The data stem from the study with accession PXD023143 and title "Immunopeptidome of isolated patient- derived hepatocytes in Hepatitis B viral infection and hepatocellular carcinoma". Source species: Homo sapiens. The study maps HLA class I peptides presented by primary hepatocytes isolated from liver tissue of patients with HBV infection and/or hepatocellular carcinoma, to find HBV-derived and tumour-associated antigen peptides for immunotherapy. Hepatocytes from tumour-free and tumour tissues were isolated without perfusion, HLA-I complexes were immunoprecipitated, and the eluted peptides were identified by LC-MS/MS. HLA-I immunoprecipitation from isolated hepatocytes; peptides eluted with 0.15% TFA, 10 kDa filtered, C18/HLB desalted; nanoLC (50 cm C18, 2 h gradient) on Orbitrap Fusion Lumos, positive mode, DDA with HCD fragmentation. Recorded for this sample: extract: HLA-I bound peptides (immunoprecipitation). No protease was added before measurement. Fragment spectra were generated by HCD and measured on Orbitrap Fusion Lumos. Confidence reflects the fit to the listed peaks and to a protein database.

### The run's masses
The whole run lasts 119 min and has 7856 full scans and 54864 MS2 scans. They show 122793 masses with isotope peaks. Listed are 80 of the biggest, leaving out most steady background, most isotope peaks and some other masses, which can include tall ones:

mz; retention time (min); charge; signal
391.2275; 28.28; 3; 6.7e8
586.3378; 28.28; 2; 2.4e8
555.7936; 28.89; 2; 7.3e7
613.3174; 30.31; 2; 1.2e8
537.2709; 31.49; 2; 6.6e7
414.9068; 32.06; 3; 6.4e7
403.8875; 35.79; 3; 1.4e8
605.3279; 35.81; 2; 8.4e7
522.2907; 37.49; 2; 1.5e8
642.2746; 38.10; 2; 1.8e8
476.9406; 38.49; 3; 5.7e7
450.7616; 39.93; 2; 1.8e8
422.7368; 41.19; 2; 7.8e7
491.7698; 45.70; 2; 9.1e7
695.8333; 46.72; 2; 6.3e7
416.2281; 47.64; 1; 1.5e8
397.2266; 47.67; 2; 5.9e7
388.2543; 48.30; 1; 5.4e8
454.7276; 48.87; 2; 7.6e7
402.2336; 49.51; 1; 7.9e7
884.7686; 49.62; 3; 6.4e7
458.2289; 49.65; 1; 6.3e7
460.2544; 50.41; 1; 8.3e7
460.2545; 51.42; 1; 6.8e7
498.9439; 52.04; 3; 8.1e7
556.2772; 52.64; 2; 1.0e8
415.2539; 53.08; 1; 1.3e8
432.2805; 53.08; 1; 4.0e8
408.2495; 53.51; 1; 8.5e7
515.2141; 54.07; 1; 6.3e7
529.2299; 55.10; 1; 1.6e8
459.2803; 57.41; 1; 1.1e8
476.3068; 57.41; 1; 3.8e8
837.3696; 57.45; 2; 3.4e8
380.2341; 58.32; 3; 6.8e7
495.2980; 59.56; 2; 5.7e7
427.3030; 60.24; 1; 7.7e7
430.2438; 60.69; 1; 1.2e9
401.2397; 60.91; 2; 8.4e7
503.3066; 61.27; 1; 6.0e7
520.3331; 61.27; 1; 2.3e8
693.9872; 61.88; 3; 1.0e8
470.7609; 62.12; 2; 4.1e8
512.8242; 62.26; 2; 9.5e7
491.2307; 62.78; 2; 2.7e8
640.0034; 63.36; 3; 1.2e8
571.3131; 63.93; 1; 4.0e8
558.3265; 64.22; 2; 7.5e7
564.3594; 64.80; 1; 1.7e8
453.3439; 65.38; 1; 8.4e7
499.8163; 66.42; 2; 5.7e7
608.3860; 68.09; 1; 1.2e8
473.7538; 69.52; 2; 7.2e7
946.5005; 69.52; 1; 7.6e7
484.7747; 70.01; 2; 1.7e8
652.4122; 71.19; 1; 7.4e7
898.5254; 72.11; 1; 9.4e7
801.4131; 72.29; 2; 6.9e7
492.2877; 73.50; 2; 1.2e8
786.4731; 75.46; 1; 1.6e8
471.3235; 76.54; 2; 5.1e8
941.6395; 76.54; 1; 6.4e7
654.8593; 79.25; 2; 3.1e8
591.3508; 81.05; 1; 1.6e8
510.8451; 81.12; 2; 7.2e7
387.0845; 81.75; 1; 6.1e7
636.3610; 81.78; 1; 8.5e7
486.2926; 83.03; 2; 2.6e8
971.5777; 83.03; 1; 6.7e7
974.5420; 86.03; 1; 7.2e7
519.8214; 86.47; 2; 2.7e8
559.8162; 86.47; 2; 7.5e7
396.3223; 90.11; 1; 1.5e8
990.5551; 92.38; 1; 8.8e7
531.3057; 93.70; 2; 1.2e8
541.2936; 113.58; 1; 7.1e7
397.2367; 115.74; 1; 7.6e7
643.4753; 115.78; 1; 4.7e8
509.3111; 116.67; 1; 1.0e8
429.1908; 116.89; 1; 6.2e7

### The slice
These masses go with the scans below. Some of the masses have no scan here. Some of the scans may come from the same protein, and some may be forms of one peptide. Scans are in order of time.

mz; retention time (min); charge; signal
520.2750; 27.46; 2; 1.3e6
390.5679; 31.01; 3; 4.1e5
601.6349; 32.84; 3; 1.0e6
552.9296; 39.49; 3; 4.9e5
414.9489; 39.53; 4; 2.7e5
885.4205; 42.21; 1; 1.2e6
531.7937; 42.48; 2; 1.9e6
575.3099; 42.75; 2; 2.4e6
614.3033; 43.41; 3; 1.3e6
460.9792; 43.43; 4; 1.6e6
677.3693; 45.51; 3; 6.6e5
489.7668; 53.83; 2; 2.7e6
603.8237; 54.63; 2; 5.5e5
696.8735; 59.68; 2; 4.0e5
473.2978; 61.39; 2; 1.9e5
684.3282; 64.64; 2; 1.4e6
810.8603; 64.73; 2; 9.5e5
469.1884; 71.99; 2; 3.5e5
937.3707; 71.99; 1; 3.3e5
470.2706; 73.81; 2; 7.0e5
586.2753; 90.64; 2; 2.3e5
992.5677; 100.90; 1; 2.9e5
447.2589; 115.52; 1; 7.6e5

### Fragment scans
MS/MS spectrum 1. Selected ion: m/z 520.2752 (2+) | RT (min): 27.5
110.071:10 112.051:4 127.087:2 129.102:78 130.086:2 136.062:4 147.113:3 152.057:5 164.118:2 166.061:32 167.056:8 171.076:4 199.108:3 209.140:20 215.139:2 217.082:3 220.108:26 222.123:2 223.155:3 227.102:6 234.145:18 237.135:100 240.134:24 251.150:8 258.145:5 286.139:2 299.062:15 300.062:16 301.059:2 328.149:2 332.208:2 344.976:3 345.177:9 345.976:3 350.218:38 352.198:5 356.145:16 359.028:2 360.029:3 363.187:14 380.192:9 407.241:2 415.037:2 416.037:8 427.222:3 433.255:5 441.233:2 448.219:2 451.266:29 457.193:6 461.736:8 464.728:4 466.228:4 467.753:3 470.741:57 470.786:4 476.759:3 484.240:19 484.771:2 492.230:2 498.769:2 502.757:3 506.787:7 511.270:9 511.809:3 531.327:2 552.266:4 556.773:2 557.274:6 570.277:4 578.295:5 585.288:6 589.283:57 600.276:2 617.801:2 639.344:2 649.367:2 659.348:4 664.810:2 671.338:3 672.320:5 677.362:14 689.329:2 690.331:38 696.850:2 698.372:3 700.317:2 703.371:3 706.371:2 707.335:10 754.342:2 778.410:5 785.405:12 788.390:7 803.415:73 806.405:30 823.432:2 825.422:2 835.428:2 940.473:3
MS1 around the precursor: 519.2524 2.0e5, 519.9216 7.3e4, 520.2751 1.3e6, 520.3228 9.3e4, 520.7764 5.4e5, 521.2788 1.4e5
Assignments: y2 +KS = 234.15; y3 +E = 363.19; y4 +E = 492.23; y5 +P = 589.28; y6 +T = 690.33; y7 +L = 803.42; y8 +H = 940.47; y8++ = 470.74; b2 +VH = 237.14; b3 +L = 350.22; b4 +T = 451.27; b6 +PE = 677.36; b7 +E = 806.41; b8++ +K = 467.75; y3-H2O = 345.18; y5-H2O++ = 286.14; y6-H2O = 672.32; y7-H2O = 785.41; y8-H2O++ = 461.74; b3-H2O = 332.21; b4-H2O = 433.26; b6-H2O = 659.35; b7-H2O = 788.39; a2 = 209.14; a6 = 649.37; a7 = 778.41; prec-H2O++ = 511.27; internal TP = 199.11; internal LT = 215.14; internal HL-CO = 223.16; internal PE = 227.10; internal EK-H2O = 240.13; internal HL = 251.15; internal EK = 258.15; internal TPE = 328.15; internal HLT = 352.20; internal PEE = 356.15; internal LTPE = 441.23; internal TPEE = 457.19; internal PEEK = 484.24; H immonium = 110.07
First choice: VHLTPEEKS
Assignment confidence: 99%
From: Hemoglobin subunit beta (HBB, P68871) (or a close relative)

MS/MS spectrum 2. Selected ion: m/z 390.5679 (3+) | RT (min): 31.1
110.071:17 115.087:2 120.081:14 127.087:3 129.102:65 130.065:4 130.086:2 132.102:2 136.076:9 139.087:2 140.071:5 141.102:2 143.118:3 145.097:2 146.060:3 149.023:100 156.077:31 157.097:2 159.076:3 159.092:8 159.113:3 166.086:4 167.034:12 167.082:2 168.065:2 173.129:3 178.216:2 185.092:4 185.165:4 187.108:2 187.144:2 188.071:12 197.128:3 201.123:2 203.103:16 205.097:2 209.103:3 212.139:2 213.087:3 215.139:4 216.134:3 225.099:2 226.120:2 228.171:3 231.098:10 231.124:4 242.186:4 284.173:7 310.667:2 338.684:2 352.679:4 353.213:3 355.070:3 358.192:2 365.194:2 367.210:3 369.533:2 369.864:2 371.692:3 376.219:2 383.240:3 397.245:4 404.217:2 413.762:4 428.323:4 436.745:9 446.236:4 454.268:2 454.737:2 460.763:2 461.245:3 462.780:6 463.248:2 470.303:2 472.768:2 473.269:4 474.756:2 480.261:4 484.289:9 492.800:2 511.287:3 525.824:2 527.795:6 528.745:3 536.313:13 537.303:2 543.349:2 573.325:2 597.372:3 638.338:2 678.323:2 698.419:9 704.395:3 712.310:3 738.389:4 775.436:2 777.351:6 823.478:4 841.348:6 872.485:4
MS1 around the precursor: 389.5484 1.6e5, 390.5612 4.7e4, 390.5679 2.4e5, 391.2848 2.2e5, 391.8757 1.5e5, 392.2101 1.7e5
Assignments: y1 +H = 156.08; y2 +K = 284.17; y3 +V = 383.24; y4 +T = 484.29; y5 +I = 597.37; y6 +T = 698.42; y7++ +K = 413.76; y8++ +I = 470.30; b2 +TE = 231.10; b5 +IKT = 573.33; y9-H2O++ = 525.82; b2-H2O = 213.09; b4-H2O = 454.27; a2 = 203.10; H immonium = 110.07
First choice: TEIKTITVKH
Assignment confidence: 99%
From: 2-aminomuconic semialdehyde dehydrogenase (ALDH8A1, Q9H2A2)

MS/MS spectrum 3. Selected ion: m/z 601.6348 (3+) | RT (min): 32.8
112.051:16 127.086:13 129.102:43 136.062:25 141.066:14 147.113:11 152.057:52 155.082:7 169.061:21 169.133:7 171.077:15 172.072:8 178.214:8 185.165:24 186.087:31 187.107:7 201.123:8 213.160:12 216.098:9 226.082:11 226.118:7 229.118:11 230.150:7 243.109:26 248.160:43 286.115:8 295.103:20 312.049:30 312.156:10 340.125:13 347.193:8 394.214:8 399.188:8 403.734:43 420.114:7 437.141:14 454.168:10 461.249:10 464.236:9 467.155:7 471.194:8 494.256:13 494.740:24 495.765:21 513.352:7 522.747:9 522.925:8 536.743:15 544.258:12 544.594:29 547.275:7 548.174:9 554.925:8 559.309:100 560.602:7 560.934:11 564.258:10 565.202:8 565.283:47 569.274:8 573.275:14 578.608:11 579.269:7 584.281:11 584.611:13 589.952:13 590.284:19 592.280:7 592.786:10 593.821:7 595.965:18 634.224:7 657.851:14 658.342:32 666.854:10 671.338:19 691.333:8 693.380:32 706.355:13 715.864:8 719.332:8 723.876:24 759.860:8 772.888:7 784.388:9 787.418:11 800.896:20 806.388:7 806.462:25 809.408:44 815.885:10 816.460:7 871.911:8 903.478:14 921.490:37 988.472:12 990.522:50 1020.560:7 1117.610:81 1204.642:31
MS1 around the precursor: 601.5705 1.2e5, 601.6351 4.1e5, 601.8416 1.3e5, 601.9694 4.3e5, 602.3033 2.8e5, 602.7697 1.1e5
Assignments: y1 +K = 147.11; y2 +T = 248.16; y4 +SE = 464.24; y5 +T = 565.28; y6 +K = 693.38; y6++ = 347.19; y7 +I = 806.46; y7++ = 403.73; y8 +D = 921.49; y8++ = 461.25; y9 +V = 1020.56; y10 +P = 1117.61; y10++ = 559.31; y11 +S = 1204.64; y12++ +Q = 666.85; y13++ +N = 723.88; y15++ +GN = 809.41; b2 +AN = 186.09; b3 +G = 243.11; b5 +NN = 471.19; y1-H2O = 129.10; y2-H2O = 230.15; y5-H2O = 547.28; y8-H2O = 903.48; y11-H2O++ = 593.82; y12-H2O++ = 657.85; y12-NH3++ = 658.34; y15-NH3++ = 800.90; b2-NH3 = 169.06; b3-NH3 = 226.08; b4-NH3 = 340.13; b5-NH3 = 454.17; internal NG = 172.07; internal DI-CO = 201.12; internal QS = 216.10; internal DI = 229.12; internal NGN = 286.12; internal PVD = 312.16; internal SPVD = 399.19
First choice: ANGNNQSPVDIKTSETK
Assignment confidence: 99%
From: Carbonic anhydrase 1 (CA1, P00915)

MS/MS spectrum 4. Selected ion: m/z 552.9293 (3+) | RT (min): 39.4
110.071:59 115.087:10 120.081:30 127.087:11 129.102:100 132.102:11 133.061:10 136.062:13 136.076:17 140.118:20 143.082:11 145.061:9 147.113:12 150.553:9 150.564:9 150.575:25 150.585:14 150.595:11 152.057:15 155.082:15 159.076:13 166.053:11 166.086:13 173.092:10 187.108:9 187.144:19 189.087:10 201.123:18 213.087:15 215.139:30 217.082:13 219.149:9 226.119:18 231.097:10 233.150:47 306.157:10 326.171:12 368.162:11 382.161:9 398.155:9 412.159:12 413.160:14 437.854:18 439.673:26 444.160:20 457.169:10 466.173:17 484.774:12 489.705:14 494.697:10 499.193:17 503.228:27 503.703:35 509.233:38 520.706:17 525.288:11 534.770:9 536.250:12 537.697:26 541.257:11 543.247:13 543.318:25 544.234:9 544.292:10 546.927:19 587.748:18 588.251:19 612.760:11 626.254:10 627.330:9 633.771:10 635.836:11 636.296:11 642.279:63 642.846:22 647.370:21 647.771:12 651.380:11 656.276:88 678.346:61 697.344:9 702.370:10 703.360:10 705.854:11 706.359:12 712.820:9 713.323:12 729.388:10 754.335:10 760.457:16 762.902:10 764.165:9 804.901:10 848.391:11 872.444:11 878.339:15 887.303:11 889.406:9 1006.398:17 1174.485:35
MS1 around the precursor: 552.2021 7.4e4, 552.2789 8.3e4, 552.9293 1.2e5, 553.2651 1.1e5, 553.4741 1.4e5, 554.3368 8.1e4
Assignments: y1 +L = 132.10; y2 +T = 233.15; y6 = 651.38; b2 +SG = 145.06; b6 = 626.25; b7++ +H = 382.16; b8 +D = 878.34; b8++ = 439.67; b9 +Q = 1006.40; b9++ = 503.70; b11 +PA = 1174.49; b11++ = 587.75; b12++ +H = 656.28; b13++ +L = 712.82; y2-H2O = 215.14; b9-H2O++ = 494.70; b14-H2O++ = 754.34; prec-H2O+++ = 546.93; internal PAH = 306.16; H immonium = 110.07; b11++ isotope = 588.25; b13++ isotope = 713.32
First choice: SGTNHEHDQPAHLTL
Assignment confidence: 99%
From: Electron transfer flavoprotein-ubiquinone oxidoreductase, mitochondrial (ETFDH, Q16134)

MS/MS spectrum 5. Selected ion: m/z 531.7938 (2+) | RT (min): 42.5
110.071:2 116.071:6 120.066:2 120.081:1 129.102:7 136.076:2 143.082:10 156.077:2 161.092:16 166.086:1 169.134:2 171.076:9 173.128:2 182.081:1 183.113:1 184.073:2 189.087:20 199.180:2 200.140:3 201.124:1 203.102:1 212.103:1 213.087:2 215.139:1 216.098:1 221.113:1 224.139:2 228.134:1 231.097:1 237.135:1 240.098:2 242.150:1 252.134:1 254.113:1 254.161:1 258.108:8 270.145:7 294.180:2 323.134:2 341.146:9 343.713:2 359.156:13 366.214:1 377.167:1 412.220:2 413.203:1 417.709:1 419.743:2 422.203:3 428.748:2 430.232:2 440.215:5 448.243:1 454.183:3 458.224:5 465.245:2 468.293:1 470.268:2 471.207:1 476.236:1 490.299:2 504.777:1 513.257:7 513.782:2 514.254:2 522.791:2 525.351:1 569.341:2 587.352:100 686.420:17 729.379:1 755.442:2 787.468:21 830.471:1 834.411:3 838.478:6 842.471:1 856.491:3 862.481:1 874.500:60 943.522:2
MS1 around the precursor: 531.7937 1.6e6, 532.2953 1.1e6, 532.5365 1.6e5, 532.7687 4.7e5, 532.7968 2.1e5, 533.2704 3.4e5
Assignments: y1 +T = 120.07; y2 +T = 221.11; y4 +RI = 490.30; y5 +P = 587.35; y5++ = 294.18; y6 +V = 686.42; y6++ = 343.71; y7 +T = 787.47; y8 +S = 874.50; b2 +ST = 189.09; b4 +ST = 377.17; b5 +V = 476.24; b8 +PRI = 842.47; b9 +T = 943.52; y2-H2O = 203.10; y5-H2O = 569.34; y8-H2O = 856.49; y8-H2O++ = 428.75; b2-H2O = 171.08; b3-H2O = 258.11; b4-H2O = 359.16; b5-H2O = 458.22; a2 = 161.09; a5 = 448.24; prec-H2O++ = 522.79; internal TV-CO = 173.13; internal TV-H2O = 183.11; internal TV = 201.12; internal IT = 215.14; internal PR = 254.16; internal PRIT = 468.29
First choice: STSTVPRITT
Assignment confidence: 99%
From: Electron transfer flavoprotein-ubiquinone oxidoreductase, mitochondrial (ETFDH, Q16134)

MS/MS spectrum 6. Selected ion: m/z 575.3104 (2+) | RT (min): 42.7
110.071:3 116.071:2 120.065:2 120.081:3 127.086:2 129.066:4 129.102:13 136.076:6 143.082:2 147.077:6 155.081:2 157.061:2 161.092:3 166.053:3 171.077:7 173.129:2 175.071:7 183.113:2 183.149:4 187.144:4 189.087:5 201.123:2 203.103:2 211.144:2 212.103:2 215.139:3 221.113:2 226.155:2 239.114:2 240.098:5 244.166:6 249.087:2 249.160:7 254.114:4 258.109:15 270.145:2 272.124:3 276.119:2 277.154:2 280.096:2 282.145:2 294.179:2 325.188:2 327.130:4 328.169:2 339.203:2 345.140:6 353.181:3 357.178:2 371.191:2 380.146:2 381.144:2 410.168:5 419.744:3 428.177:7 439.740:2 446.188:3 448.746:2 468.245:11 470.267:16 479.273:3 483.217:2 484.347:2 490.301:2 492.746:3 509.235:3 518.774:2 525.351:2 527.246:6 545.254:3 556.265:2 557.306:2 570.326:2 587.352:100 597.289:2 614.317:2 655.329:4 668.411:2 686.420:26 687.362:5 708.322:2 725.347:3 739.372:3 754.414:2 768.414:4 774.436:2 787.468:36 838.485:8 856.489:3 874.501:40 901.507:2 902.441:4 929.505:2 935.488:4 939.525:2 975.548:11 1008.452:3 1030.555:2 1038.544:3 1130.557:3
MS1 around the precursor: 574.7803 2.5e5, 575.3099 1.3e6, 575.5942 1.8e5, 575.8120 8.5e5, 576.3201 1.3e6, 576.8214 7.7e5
Compared with scan 5, the neutral mass is about 87.03 Da heavier. Shared peaks include scan 5's y1, y2, y4, y5, y5++, y6, y7 and y8. Moved by the same mass: scan 5's b2 to 276.12 (b3 here), b8 to 929.51 (b9 here), b9 to 1030.56 (b10 here).
Assignments: y1 +T = 120.07; y2 +T = 221.11; y4 +RI = 490.30; y5 +P = 587.35; y5++ = 294.18; y6 +V = 686.42; y7 +T = 787.47; y8 +S = 874.50; y9 +T = 975.55; b2 +SS = 175.07; b3 +T = 276.12; b9 = 929.51; b10 +T = 1030.56; y2-H2O = 203.10; y5-NH3 = 570.33; y6-H2O = 668.41; y8-H2O = 856.49; y9-H2O++ = 479.27; b2-H2O = 157.06; b3-H2O = 258.11; b4-H2O = 345.14; b5-H2O = 446.19; b6-H2O = 545.25; a2 = 147.08; a9 = 901.51; internal ST-CO = 161.09; internal ST-H2O = 171.08; internal TV-CO = 173.13; internal TV-H2O = 183.11; internal IT-CO = 187.14; internal ST = 189.09; internal TV = 201.12; internal IT = 215.14
First choice: SSTSTVPRITT
Assignment confidence: 99%
From: Electron transfer flavoprotein-ubiquinone oxidoreductase, mitochondrial (ETFDH, Q16134)

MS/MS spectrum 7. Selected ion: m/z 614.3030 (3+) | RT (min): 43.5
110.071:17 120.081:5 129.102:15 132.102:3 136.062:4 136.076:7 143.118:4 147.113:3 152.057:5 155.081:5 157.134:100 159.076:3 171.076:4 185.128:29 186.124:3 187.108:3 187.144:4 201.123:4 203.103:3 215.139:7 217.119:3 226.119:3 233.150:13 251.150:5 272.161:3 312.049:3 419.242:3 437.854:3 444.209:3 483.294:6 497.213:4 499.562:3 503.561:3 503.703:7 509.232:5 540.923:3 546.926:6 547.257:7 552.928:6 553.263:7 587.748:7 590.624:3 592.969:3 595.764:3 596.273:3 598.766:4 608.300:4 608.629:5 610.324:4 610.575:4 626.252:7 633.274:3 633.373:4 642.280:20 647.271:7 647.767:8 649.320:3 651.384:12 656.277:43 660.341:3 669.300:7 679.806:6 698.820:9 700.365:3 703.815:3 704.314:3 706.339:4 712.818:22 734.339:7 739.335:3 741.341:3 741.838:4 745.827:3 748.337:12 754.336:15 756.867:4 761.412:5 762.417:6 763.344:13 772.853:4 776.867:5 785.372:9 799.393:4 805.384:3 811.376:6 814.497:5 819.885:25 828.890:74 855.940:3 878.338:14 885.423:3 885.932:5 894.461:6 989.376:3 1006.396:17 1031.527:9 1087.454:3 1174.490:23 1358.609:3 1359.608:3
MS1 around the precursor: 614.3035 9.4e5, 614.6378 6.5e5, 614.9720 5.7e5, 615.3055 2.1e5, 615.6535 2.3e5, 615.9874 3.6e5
Relative to scan 4, this peptide measures about 184.12 Da heavier. Shared peaks include that scan's y1, y2 and y6. Moved by the same mass, divided by the ion's charge: that scan's b9++ to 595.76 (b11++ here), b11 to 1358.61 (b13 here), b11++ to 679.81 (b13++ here), b12++ to 748.34 (b14++ here).
Assignments: y1 +L = 132.10; y2 +T = 233.15; y4 +HL = 483.29; y6 +PA = 651.38; y8 +DQ = 894.46; y9 +H = 1031.53; y11++ +HE = 649.32; y12++ +N = 706.34; y13++ +T = 756.87; y14++ +G = 785.37; y15++ +S = 828.89; y15+++ = 552.93; y16+++ +L = 590.62; b2 +AL = 185.13; b3 +S = 272.16; b11++ = 595.76; b13 +PA = 1358.61; b13++ = 679.81; b14++ +H = 748.34; y2-H2O = 215.14; y6-H2O = 633.37; y7-NH3 = 762.42; y14-NH3++ = 776.87; y15-H2O++ = 819.89; b14-H2O++ = 739.34; a2 = 157.13; prec-H2O+++ = 608.30; prec-NH3+++ = 608.63; internal GT = 159.08; internal LS = 201.12; internal QP = 226.12; internal HL = 251.15; internal PAHL = 419.24; H immonium = 110.07; y15+++ isotope = 553.26; b13 isotope = 1359.61
First choice: ALSGTNHEHDQPAHLTL
Assignment confidence: 99%
From: Electron transfer flavoprotein-ubiquinone oxidoreductase, mitochondrial (ETFDH, Q16134)

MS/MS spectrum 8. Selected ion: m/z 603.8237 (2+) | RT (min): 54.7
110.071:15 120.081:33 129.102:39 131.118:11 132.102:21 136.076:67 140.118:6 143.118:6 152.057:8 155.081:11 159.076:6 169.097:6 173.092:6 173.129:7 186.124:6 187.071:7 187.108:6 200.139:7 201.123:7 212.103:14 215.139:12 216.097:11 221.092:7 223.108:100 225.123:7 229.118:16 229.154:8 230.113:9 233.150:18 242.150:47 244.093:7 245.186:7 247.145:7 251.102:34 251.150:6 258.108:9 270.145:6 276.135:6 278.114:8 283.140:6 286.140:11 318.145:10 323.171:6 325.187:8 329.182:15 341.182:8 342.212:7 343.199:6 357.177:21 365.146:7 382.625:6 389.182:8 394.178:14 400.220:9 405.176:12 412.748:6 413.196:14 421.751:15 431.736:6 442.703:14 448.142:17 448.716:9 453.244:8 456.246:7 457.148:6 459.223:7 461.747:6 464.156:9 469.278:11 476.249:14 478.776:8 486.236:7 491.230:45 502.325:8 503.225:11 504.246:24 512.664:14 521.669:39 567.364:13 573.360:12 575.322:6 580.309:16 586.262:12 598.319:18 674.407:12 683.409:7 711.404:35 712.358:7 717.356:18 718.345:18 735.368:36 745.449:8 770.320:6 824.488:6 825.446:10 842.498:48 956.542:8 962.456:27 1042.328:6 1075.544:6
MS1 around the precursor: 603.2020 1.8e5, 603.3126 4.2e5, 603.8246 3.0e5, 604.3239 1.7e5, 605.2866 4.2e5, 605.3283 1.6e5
Assignments: y1 +I = 132.10; y2 +I = 245.19; y4 +KE = 502.33; y5 +A = 573.36; y6 +T = 674.41; y7 +A = 745.45; y8 +P = 842.50; y8++ = 421.75; y9 +N = 956.54; y9++ = 478.78; b2 +SY = 251.10; b3 +N = 365.15; b9 = 962.46; b10 +I = 1075.54; y8-H2O = 824.49; y8-H2O++ = 412.75; a2 = 223.11; internal PAT = 270.15; internal NPA = 283.14; internal AKE = 329.18; internal PATA = 341.18; internal PATAK = 469.28; internal PATAKE = 598.32; Y immonium = 136.08
First choice: SYNPATAKEII
Assignment confidence: 99%
From: Carbonic anhydrase 1 (CA1, P00915)

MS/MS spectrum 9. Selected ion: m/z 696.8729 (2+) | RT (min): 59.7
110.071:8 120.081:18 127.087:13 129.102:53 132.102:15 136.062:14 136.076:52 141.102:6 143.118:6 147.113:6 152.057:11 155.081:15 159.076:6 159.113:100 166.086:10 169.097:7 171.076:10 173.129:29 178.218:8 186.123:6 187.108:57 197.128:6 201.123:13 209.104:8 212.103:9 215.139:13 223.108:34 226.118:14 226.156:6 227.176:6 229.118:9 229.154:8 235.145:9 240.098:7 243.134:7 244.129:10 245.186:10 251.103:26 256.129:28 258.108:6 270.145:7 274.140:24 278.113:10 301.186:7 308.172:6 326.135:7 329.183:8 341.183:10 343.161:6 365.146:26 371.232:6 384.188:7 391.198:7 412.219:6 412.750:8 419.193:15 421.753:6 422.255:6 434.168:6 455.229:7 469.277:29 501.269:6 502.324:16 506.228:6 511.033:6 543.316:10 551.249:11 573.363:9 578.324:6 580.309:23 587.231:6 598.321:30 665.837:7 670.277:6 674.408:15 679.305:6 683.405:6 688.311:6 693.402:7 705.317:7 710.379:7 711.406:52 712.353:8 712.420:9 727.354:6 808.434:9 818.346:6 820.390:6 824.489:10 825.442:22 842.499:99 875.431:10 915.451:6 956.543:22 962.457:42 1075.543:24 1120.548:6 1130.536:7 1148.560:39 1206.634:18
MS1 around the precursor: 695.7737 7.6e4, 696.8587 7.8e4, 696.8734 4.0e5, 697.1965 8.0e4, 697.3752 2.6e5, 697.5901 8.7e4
Relative to scan 8, this peptide measures about 186.10 Da heavier. Recurring here: scan 8's y1, y2, y4, y5, y6, y8, y8++ and y9. Moved by the same mass: that scan's b3 to 551.25 (b5 here), b9 to 1148.56 (b11 here).
Assignments: y1 +I = 132.10; y2 +I = 245.19; y4 +KE = 502.32; y5 +A = 573.36; y6 +T = 674.41; y8 +PA = 842.50; y8++ = 421.75; y9 +N = 956.54; y11 +SY = 1206.63; b2 +SV = 187.11; b3 +S = 274.14; b5 +YN = 551.25; b8 +PAT = 820.39; b11 +AKE = 1148.56; y2-H2O = 227.18; y8-H2O = 824.49; y8-H2O++ = 412.75; b2-H2O = 169.10; b3-H2O = 256.13; b4-H2O = 419.19; a2 = 159.11; internal ATA-H2O = 226.12; internal ATA = 244.13; internal PAT = 270.15; internal TAK = 301.19; internal AKE = 329.18; internal PATA = 341.18; internal SYN = 365.15; internal KEI = 371.23; internal NPAT = 384.19; internal PATAK = 469.28; internal PATAKE = 598.32; Y immonium = 136.08; y8++ isotope = 422.26
First choice: SVSYNPATAKEII
Assignment confidence: 99%
From: Carbonic anhydrase 1 (CA1, P00915)

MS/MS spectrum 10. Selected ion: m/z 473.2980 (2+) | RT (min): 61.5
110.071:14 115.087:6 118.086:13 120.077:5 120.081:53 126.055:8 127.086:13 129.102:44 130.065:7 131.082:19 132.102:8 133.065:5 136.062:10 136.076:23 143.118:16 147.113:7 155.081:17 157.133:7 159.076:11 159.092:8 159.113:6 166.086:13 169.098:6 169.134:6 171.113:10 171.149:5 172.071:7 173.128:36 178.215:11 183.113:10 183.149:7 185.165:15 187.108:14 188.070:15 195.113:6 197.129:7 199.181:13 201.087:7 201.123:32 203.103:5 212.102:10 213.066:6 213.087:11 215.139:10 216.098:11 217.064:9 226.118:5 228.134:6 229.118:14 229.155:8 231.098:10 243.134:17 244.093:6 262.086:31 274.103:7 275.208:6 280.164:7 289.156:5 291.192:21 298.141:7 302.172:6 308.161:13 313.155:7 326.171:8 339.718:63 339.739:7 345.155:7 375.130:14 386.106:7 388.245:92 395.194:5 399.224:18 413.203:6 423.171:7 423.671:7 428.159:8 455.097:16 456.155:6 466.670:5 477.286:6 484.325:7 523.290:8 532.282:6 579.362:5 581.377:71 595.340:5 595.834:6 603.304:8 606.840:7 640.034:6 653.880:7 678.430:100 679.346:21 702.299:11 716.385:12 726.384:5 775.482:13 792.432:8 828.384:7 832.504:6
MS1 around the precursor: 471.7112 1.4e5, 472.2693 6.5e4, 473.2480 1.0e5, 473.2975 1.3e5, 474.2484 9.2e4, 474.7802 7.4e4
Assignments: y1 +V = 118.09; y4 +PLR = 484.33; y5 +P = 581.38; y5++ = 291.19; y6 +P = 678.43; y6++ = 339.72; y7 +P = 775.48; y7++ = 388.25; y8 +G = 832.50; b2 +LG = 171.11; a2 = 143.12
First choice: LGPPPPLRV
Assignment confidence: 99%
From: Splicing factor 3B subunit 2 (SF3B2, Q13435)

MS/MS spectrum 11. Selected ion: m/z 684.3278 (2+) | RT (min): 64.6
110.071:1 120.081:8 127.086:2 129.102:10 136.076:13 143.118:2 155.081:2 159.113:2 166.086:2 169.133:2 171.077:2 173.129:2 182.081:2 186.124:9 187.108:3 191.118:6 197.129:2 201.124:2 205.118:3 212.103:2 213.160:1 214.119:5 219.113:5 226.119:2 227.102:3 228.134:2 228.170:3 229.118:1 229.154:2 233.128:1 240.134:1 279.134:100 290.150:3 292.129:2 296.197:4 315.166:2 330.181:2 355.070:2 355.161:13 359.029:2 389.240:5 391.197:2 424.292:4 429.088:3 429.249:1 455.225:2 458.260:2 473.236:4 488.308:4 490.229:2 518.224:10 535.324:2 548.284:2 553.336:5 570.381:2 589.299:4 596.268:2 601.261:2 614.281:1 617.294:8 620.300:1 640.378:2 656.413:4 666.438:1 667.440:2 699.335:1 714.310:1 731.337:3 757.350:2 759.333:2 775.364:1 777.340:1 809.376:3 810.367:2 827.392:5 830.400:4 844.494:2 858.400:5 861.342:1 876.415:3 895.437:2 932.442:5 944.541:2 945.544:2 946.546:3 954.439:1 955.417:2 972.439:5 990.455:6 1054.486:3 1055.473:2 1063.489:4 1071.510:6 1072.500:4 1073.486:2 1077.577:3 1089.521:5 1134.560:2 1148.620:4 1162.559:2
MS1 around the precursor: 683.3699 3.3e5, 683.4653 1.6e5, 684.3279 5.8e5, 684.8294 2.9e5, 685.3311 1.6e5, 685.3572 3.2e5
Assignments: y1 +Y = 182.08; y2 +P = 279.13; b2 +NV = 214.12; b3 +T = 315.17; b5 +GT = 473.24; b7 +PE = 699.34; b8 +Q = 827.39; b9 +Y = 990.46; b10 +V = 1089.52; b4-NH3 = 355.16; b5-H2O = 455.23; b8-H2O = 809.38; b8-NH3 = 810.37; b9-H2O = 972.44; b10-H2O = 1071.51; b10-NH3 = 1072.50; a2 = 186.12; internal VP-CO = 169.13; internal VT-CO = 173.13; internal VP = 197.13; internal VT = 201.12; internal PE = 227.10; internal QY = 292.13; internal QYV = 391.20; internal PEQY = 518.22; internal PEQYV = 617.29; Y immonium = 136.08
First choice: NVTGTPEQYVPY
Assignment confidence: 99%
From: NADH dehydrogenase [ubiquinone] 1 alpha subcomplex subunit 12 (NDUFA12, Q9UI09)

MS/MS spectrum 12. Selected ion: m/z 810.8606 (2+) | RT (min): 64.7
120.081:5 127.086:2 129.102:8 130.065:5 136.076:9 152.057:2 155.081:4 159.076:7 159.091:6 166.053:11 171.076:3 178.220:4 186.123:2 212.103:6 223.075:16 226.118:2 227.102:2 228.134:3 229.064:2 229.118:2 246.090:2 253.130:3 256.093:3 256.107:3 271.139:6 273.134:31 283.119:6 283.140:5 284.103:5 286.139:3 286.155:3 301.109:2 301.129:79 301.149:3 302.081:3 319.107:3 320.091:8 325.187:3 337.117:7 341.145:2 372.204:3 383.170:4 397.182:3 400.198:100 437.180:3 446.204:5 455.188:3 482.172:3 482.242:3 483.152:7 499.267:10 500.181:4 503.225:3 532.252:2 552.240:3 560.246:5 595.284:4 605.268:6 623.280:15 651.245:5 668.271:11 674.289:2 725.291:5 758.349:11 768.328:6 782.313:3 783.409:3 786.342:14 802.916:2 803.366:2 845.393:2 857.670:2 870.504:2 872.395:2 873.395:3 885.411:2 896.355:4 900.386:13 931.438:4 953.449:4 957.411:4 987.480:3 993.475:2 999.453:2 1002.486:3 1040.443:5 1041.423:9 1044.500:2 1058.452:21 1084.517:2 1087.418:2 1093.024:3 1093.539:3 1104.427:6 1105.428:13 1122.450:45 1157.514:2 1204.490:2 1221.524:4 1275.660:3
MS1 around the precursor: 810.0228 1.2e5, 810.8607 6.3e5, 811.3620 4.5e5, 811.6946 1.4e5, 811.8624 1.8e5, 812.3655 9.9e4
Assignments: y1 +M[Oxidation] = 166.05; y2 +G = 223.08; y3 +N = 337.12; y4 +Y = 500.18; y6 +PA = 668.27; y7 +G = 725.29; y8 +G = 782.31; y10 +GG = 896.36; y12 +PE = 1122.45; y13 +V = 1221.52; b2 +NW = 301.13; b3 +V = 400.20; b4 +V = 499.27; b10 = 953.45; y2-CH4SO = 159.08; y3-H2O = 319.11; y3-NH3 = 320.09; y4-H2O = 482.17; y4-NH3 = 483.15; y6-NH3 = 651.25; y12-CH4SO = 1058.45; y12-NH3 = 1105.43; y13-NH3 = 1204.49; b2-H2O = 283.12; b2-NH3 = 284.10; b3-NH3 = 383.17; b4-NH3 = 482.24; a2 = 273.13; a3 = 372.20; internal GP-CO = 127.09; internal GP = 155.08; internal GGP = 212.10; internal GPA = 226.12; internal PE = 227.10; internal GGPA = 283.14; internal WV = 286.16; internal PEGG = 341.15; internal PAYN = 446.20; internal PEGGGG = 455.19; internal PAYNG = 503.23; Y immonium = 136.08; W immonium = 159.09
First choice: NWVVPEGGGGPAYNGM[Oxidation]
Assignment confidence: 99%
From: Electron transfer flavoprotein-ubiquinone oxidoreductase, mitochondrial (ETFDH, Q16134)

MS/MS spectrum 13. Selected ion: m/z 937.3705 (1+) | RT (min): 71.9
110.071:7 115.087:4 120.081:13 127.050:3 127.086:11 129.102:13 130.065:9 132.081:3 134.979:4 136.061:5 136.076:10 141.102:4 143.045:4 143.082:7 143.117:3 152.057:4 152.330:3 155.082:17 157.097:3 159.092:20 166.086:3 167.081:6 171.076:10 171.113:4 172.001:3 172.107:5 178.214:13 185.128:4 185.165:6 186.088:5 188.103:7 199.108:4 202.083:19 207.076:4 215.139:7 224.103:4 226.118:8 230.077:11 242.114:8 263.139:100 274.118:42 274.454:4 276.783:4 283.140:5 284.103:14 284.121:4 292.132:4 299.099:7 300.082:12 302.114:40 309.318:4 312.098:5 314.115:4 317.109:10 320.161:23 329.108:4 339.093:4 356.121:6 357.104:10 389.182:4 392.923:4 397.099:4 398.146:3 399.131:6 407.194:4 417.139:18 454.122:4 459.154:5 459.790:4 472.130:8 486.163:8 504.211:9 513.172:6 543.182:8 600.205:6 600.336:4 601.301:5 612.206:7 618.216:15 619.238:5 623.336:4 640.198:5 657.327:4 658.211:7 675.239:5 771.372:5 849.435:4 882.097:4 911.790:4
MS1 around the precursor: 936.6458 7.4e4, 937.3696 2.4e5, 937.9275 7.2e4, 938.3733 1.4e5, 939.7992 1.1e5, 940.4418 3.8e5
Assignments: y1 +F = 166.09; y2 +P = 263.14; y3 +G = 320.16; y4 +S = 407.19; b2 +DW = 302.11; b3 +D = 417.14; b5 +NS = 618.22; b6 +G = 675.24; y4-H2O = 389.18; y5-NH3 = 504.21; y6-NH3 = 619.24; b4-H2O = 513.17; b5-H2O = 600.21; b6-NH3 = 658.21; a2 = 274.12; internal GP-CO = 127.09; internal GP = 155.08; internal NS = 202.08; internal SGP-H2O = 224.10; internal DN = 230.08; internal SGP = 242.11; internal DNS-H2O = 299.10; internal DNS = 317.11; F immonium = 120.08; W immonium = 159.09
First choice: DWDNSGPF
Assignment confidence: 99%
From: Protein PALS2 (PALS2, Q9NZW5)

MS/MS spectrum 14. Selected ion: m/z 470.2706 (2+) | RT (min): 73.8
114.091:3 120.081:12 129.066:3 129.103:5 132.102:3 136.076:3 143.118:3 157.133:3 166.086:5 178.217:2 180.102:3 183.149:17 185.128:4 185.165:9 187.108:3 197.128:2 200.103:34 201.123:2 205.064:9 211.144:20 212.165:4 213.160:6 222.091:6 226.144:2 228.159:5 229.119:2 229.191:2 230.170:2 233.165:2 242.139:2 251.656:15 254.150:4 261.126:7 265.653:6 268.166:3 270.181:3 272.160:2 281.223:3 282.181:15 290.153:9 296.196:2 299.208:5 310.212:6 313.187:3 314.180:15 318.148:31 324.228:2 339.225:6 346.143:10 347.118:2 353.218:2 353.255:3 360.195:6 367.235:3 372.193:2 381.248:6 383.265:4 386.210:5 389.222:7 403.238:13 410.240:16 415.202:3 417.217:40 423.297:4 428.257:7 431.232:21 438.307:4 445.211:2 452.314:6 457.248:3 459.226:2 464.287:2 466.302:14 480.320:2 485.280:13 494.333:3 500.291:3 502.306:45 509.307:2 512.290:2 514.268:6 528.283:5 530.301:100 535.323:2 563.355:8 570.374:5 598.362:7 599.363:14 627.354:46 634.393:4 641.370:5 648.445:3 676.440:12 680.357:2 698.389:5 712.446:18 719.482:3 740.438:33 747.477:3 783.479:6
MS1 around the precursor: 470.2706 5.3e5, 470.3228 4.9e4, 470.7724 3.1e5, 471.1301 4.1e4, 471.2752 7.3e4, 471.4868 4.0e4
Assignments: y2 +PA = 187.11; y4 +MV = 417.22; y5 +L = 530.30; y6 +P = 627.35; y7 +L = 740.44; b2 +QA = 200.10; b3 +L = 313.19; b4 +P = 410.24; y3-H2O = 268.17; internal ALP = 282.18; internal LPL = 324.23
First choice: QALPLMVPA
Assignment confidence: 35%
Also possible: AQLPLMVPA - 10%; none of these - 55%
From: X-box-binding protein 1 (XBP1, P17861), if the peptide is right

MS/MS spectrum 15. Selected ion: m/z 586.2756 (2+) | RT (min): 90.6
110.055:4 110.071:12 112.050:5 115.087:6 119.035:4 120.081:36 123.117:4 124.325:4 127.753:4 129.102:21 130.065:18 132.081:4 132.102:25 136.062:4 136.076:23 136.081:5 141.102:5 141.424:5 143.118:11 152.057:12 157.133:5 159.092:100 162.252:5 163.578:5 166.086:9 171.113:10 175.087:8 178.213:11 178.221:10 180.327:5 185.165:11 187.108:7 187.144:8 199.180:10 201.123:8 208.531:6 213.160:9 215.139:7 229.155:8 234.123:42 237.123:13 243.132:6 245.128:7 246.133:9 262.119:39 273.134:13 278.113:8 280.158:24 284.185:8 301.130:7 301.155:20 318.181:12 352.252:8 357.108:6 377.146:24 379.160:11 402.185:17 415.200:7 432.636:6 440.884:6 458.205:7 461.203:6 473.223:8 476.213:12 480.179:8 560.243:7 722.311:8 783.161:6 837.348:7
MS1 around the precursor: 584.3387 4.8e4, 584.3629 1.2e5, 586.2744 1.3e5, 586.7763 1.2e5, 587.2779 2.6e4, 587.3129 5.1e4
Assignments: y1 +I = 132.10; y2 +W = 318.18; b2 +NF = 262.12; b3 +D = 377.15; b4 +V = 476.21; y3-NH3 = 415.20; b4-H2O = 458.21; b6-H2O = 722.31; b7-NH3 = 837.35; a2 = 234.12; internal VT = 201.12; internal NW-CO = 273.13; internal YN = 278.11; internal NW = 301.13; internal TYN = 379.16; F immonium = 120.08; Y immonium = 136.08; W immonium = 159.09
First choice: NFDVTYNWI
Assignment confidence: 85%
Also possible: none of these - 15%
From: Endoplasmic reticulum resident protein 44 (ERP44, Q9BS26)

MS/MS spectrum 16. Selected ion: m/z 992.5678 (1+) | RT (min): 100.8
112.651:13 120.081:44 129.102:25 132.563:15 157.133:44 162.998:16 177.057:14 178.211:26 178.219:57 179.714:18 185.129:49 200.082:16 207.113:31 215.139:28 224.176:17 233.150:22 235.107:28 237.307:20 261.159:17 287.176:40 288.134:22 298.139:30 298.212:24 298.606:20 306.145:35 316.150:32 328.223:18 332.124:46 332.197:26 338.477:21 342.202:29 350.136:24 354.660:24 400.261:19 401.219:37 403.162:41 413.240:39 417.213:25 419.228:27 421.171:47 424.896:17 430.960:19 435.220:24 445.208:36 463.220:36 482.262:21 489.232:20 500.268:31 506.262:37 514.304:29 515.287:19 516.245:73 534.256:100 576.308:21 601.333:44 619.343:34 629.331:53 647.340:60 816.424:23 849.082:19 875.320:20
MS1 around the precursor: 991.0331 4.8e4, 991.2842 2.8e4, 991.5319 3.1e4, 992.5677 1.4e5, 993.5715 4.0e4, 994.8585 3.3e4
Assignments: y2 +TI = 233.15; b2 +AL = 185.13; b3 +L = 298.21; b4 +D = 413.24; b5 +S = 500.27; b6 +F = 647.34; y2-H2O = 215.14; y3-H2O = 328.22; b5-H2O = 482.26; b6-H2O = 629.33; a2 = 157.13; a6 = 619.34; internal LDS-H2O = 298.14; internal LDS = 316.15; internal DSF-H2O = 332.12; internal LLD = 342.20; internal DSF = 350.14; internal LDSF = 463.22; F immonium = 120.08
First choice: ALLDSFITI
Assignment confidence: 98%
From: Protein CUSTOS (CUSTOS, Q96C57)

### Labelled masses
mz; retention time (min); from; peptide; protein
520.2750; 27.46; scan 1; VHLTPEEKS; HBB (or a close relative)
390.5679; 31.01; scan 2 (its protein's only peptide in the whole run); TEIKTITVKH; ALDH8A1 (rests on one peptide)
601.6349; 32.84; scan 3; ANGNNQSPVDIKTSETK; CA1
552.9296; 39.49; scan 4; SGTNHEHDQPAHLTL; ETFDH
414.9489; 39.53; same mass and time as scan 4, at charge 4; SGTNHEHDQPAHLTL; ETFDH
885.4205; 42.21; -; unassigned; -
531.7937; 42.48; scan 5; STSTVPRITT; ETFDH
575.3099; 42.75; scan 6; SSTSTVPRITT; ETFDH
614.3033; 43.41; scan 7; ALSGTNHEHDQPAHLTL; ETFDH
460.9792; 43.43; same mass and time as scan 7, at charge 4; ALSGTNHEHDQPAHLTL; ETFDH
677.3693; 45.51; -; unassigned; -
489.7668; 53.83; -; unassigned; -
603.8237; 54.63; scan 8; SYNPATAKEII; CA1
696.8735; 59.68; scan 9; SVSYNPATAKEII; CA1
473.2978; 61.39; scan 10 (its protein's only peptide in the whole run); LGPPPPLRV; SF3B2 (rests on one peptide)
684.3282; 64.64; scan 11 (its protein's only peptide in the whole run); NVTGTPEQYVPY; NDUFA12 (rests on one peptide)
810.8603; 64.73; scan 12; NWVVPEGGGGPAYNGM[Oxidation]; ETFDH
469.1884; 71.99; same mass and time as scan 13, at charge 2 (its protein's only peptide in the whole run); DWDNSGPF; PALS2 (rests on one peptide)
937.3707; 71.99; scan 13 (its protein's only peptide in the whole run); DWDNSGPF; PALS2 (rests on one peptide)
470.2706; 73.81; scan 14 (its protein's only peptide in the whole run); QALPLMVPA (only a guess); XBP1, if the peptide is right (rests on one peptide)
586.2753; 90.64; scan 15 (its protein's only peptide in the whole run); NFDVTYNWI; ERP44 (rests on one peptide)
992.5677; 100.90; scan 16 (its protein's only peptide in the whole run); ALLDSFITI; CUSTOS (rests on one peptide)
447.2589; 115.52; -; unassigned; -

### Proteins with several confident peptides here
- Scans 3, 8 and 9: 3 peptides of Carbonic anhydrase 1 (CA1, P00915). These scans cover residues 24-40 and 49-61 of its 261 residues.
- Scans 4, 5, 6, 7 and 12: 5 peptides of Electron transfer flavoprotein-ubiquinone oxidoreductase, mitochondrial (ETFDH, Q16134). These scans cover residues 34-44, 523-539 and 602-617 of its 617 residues.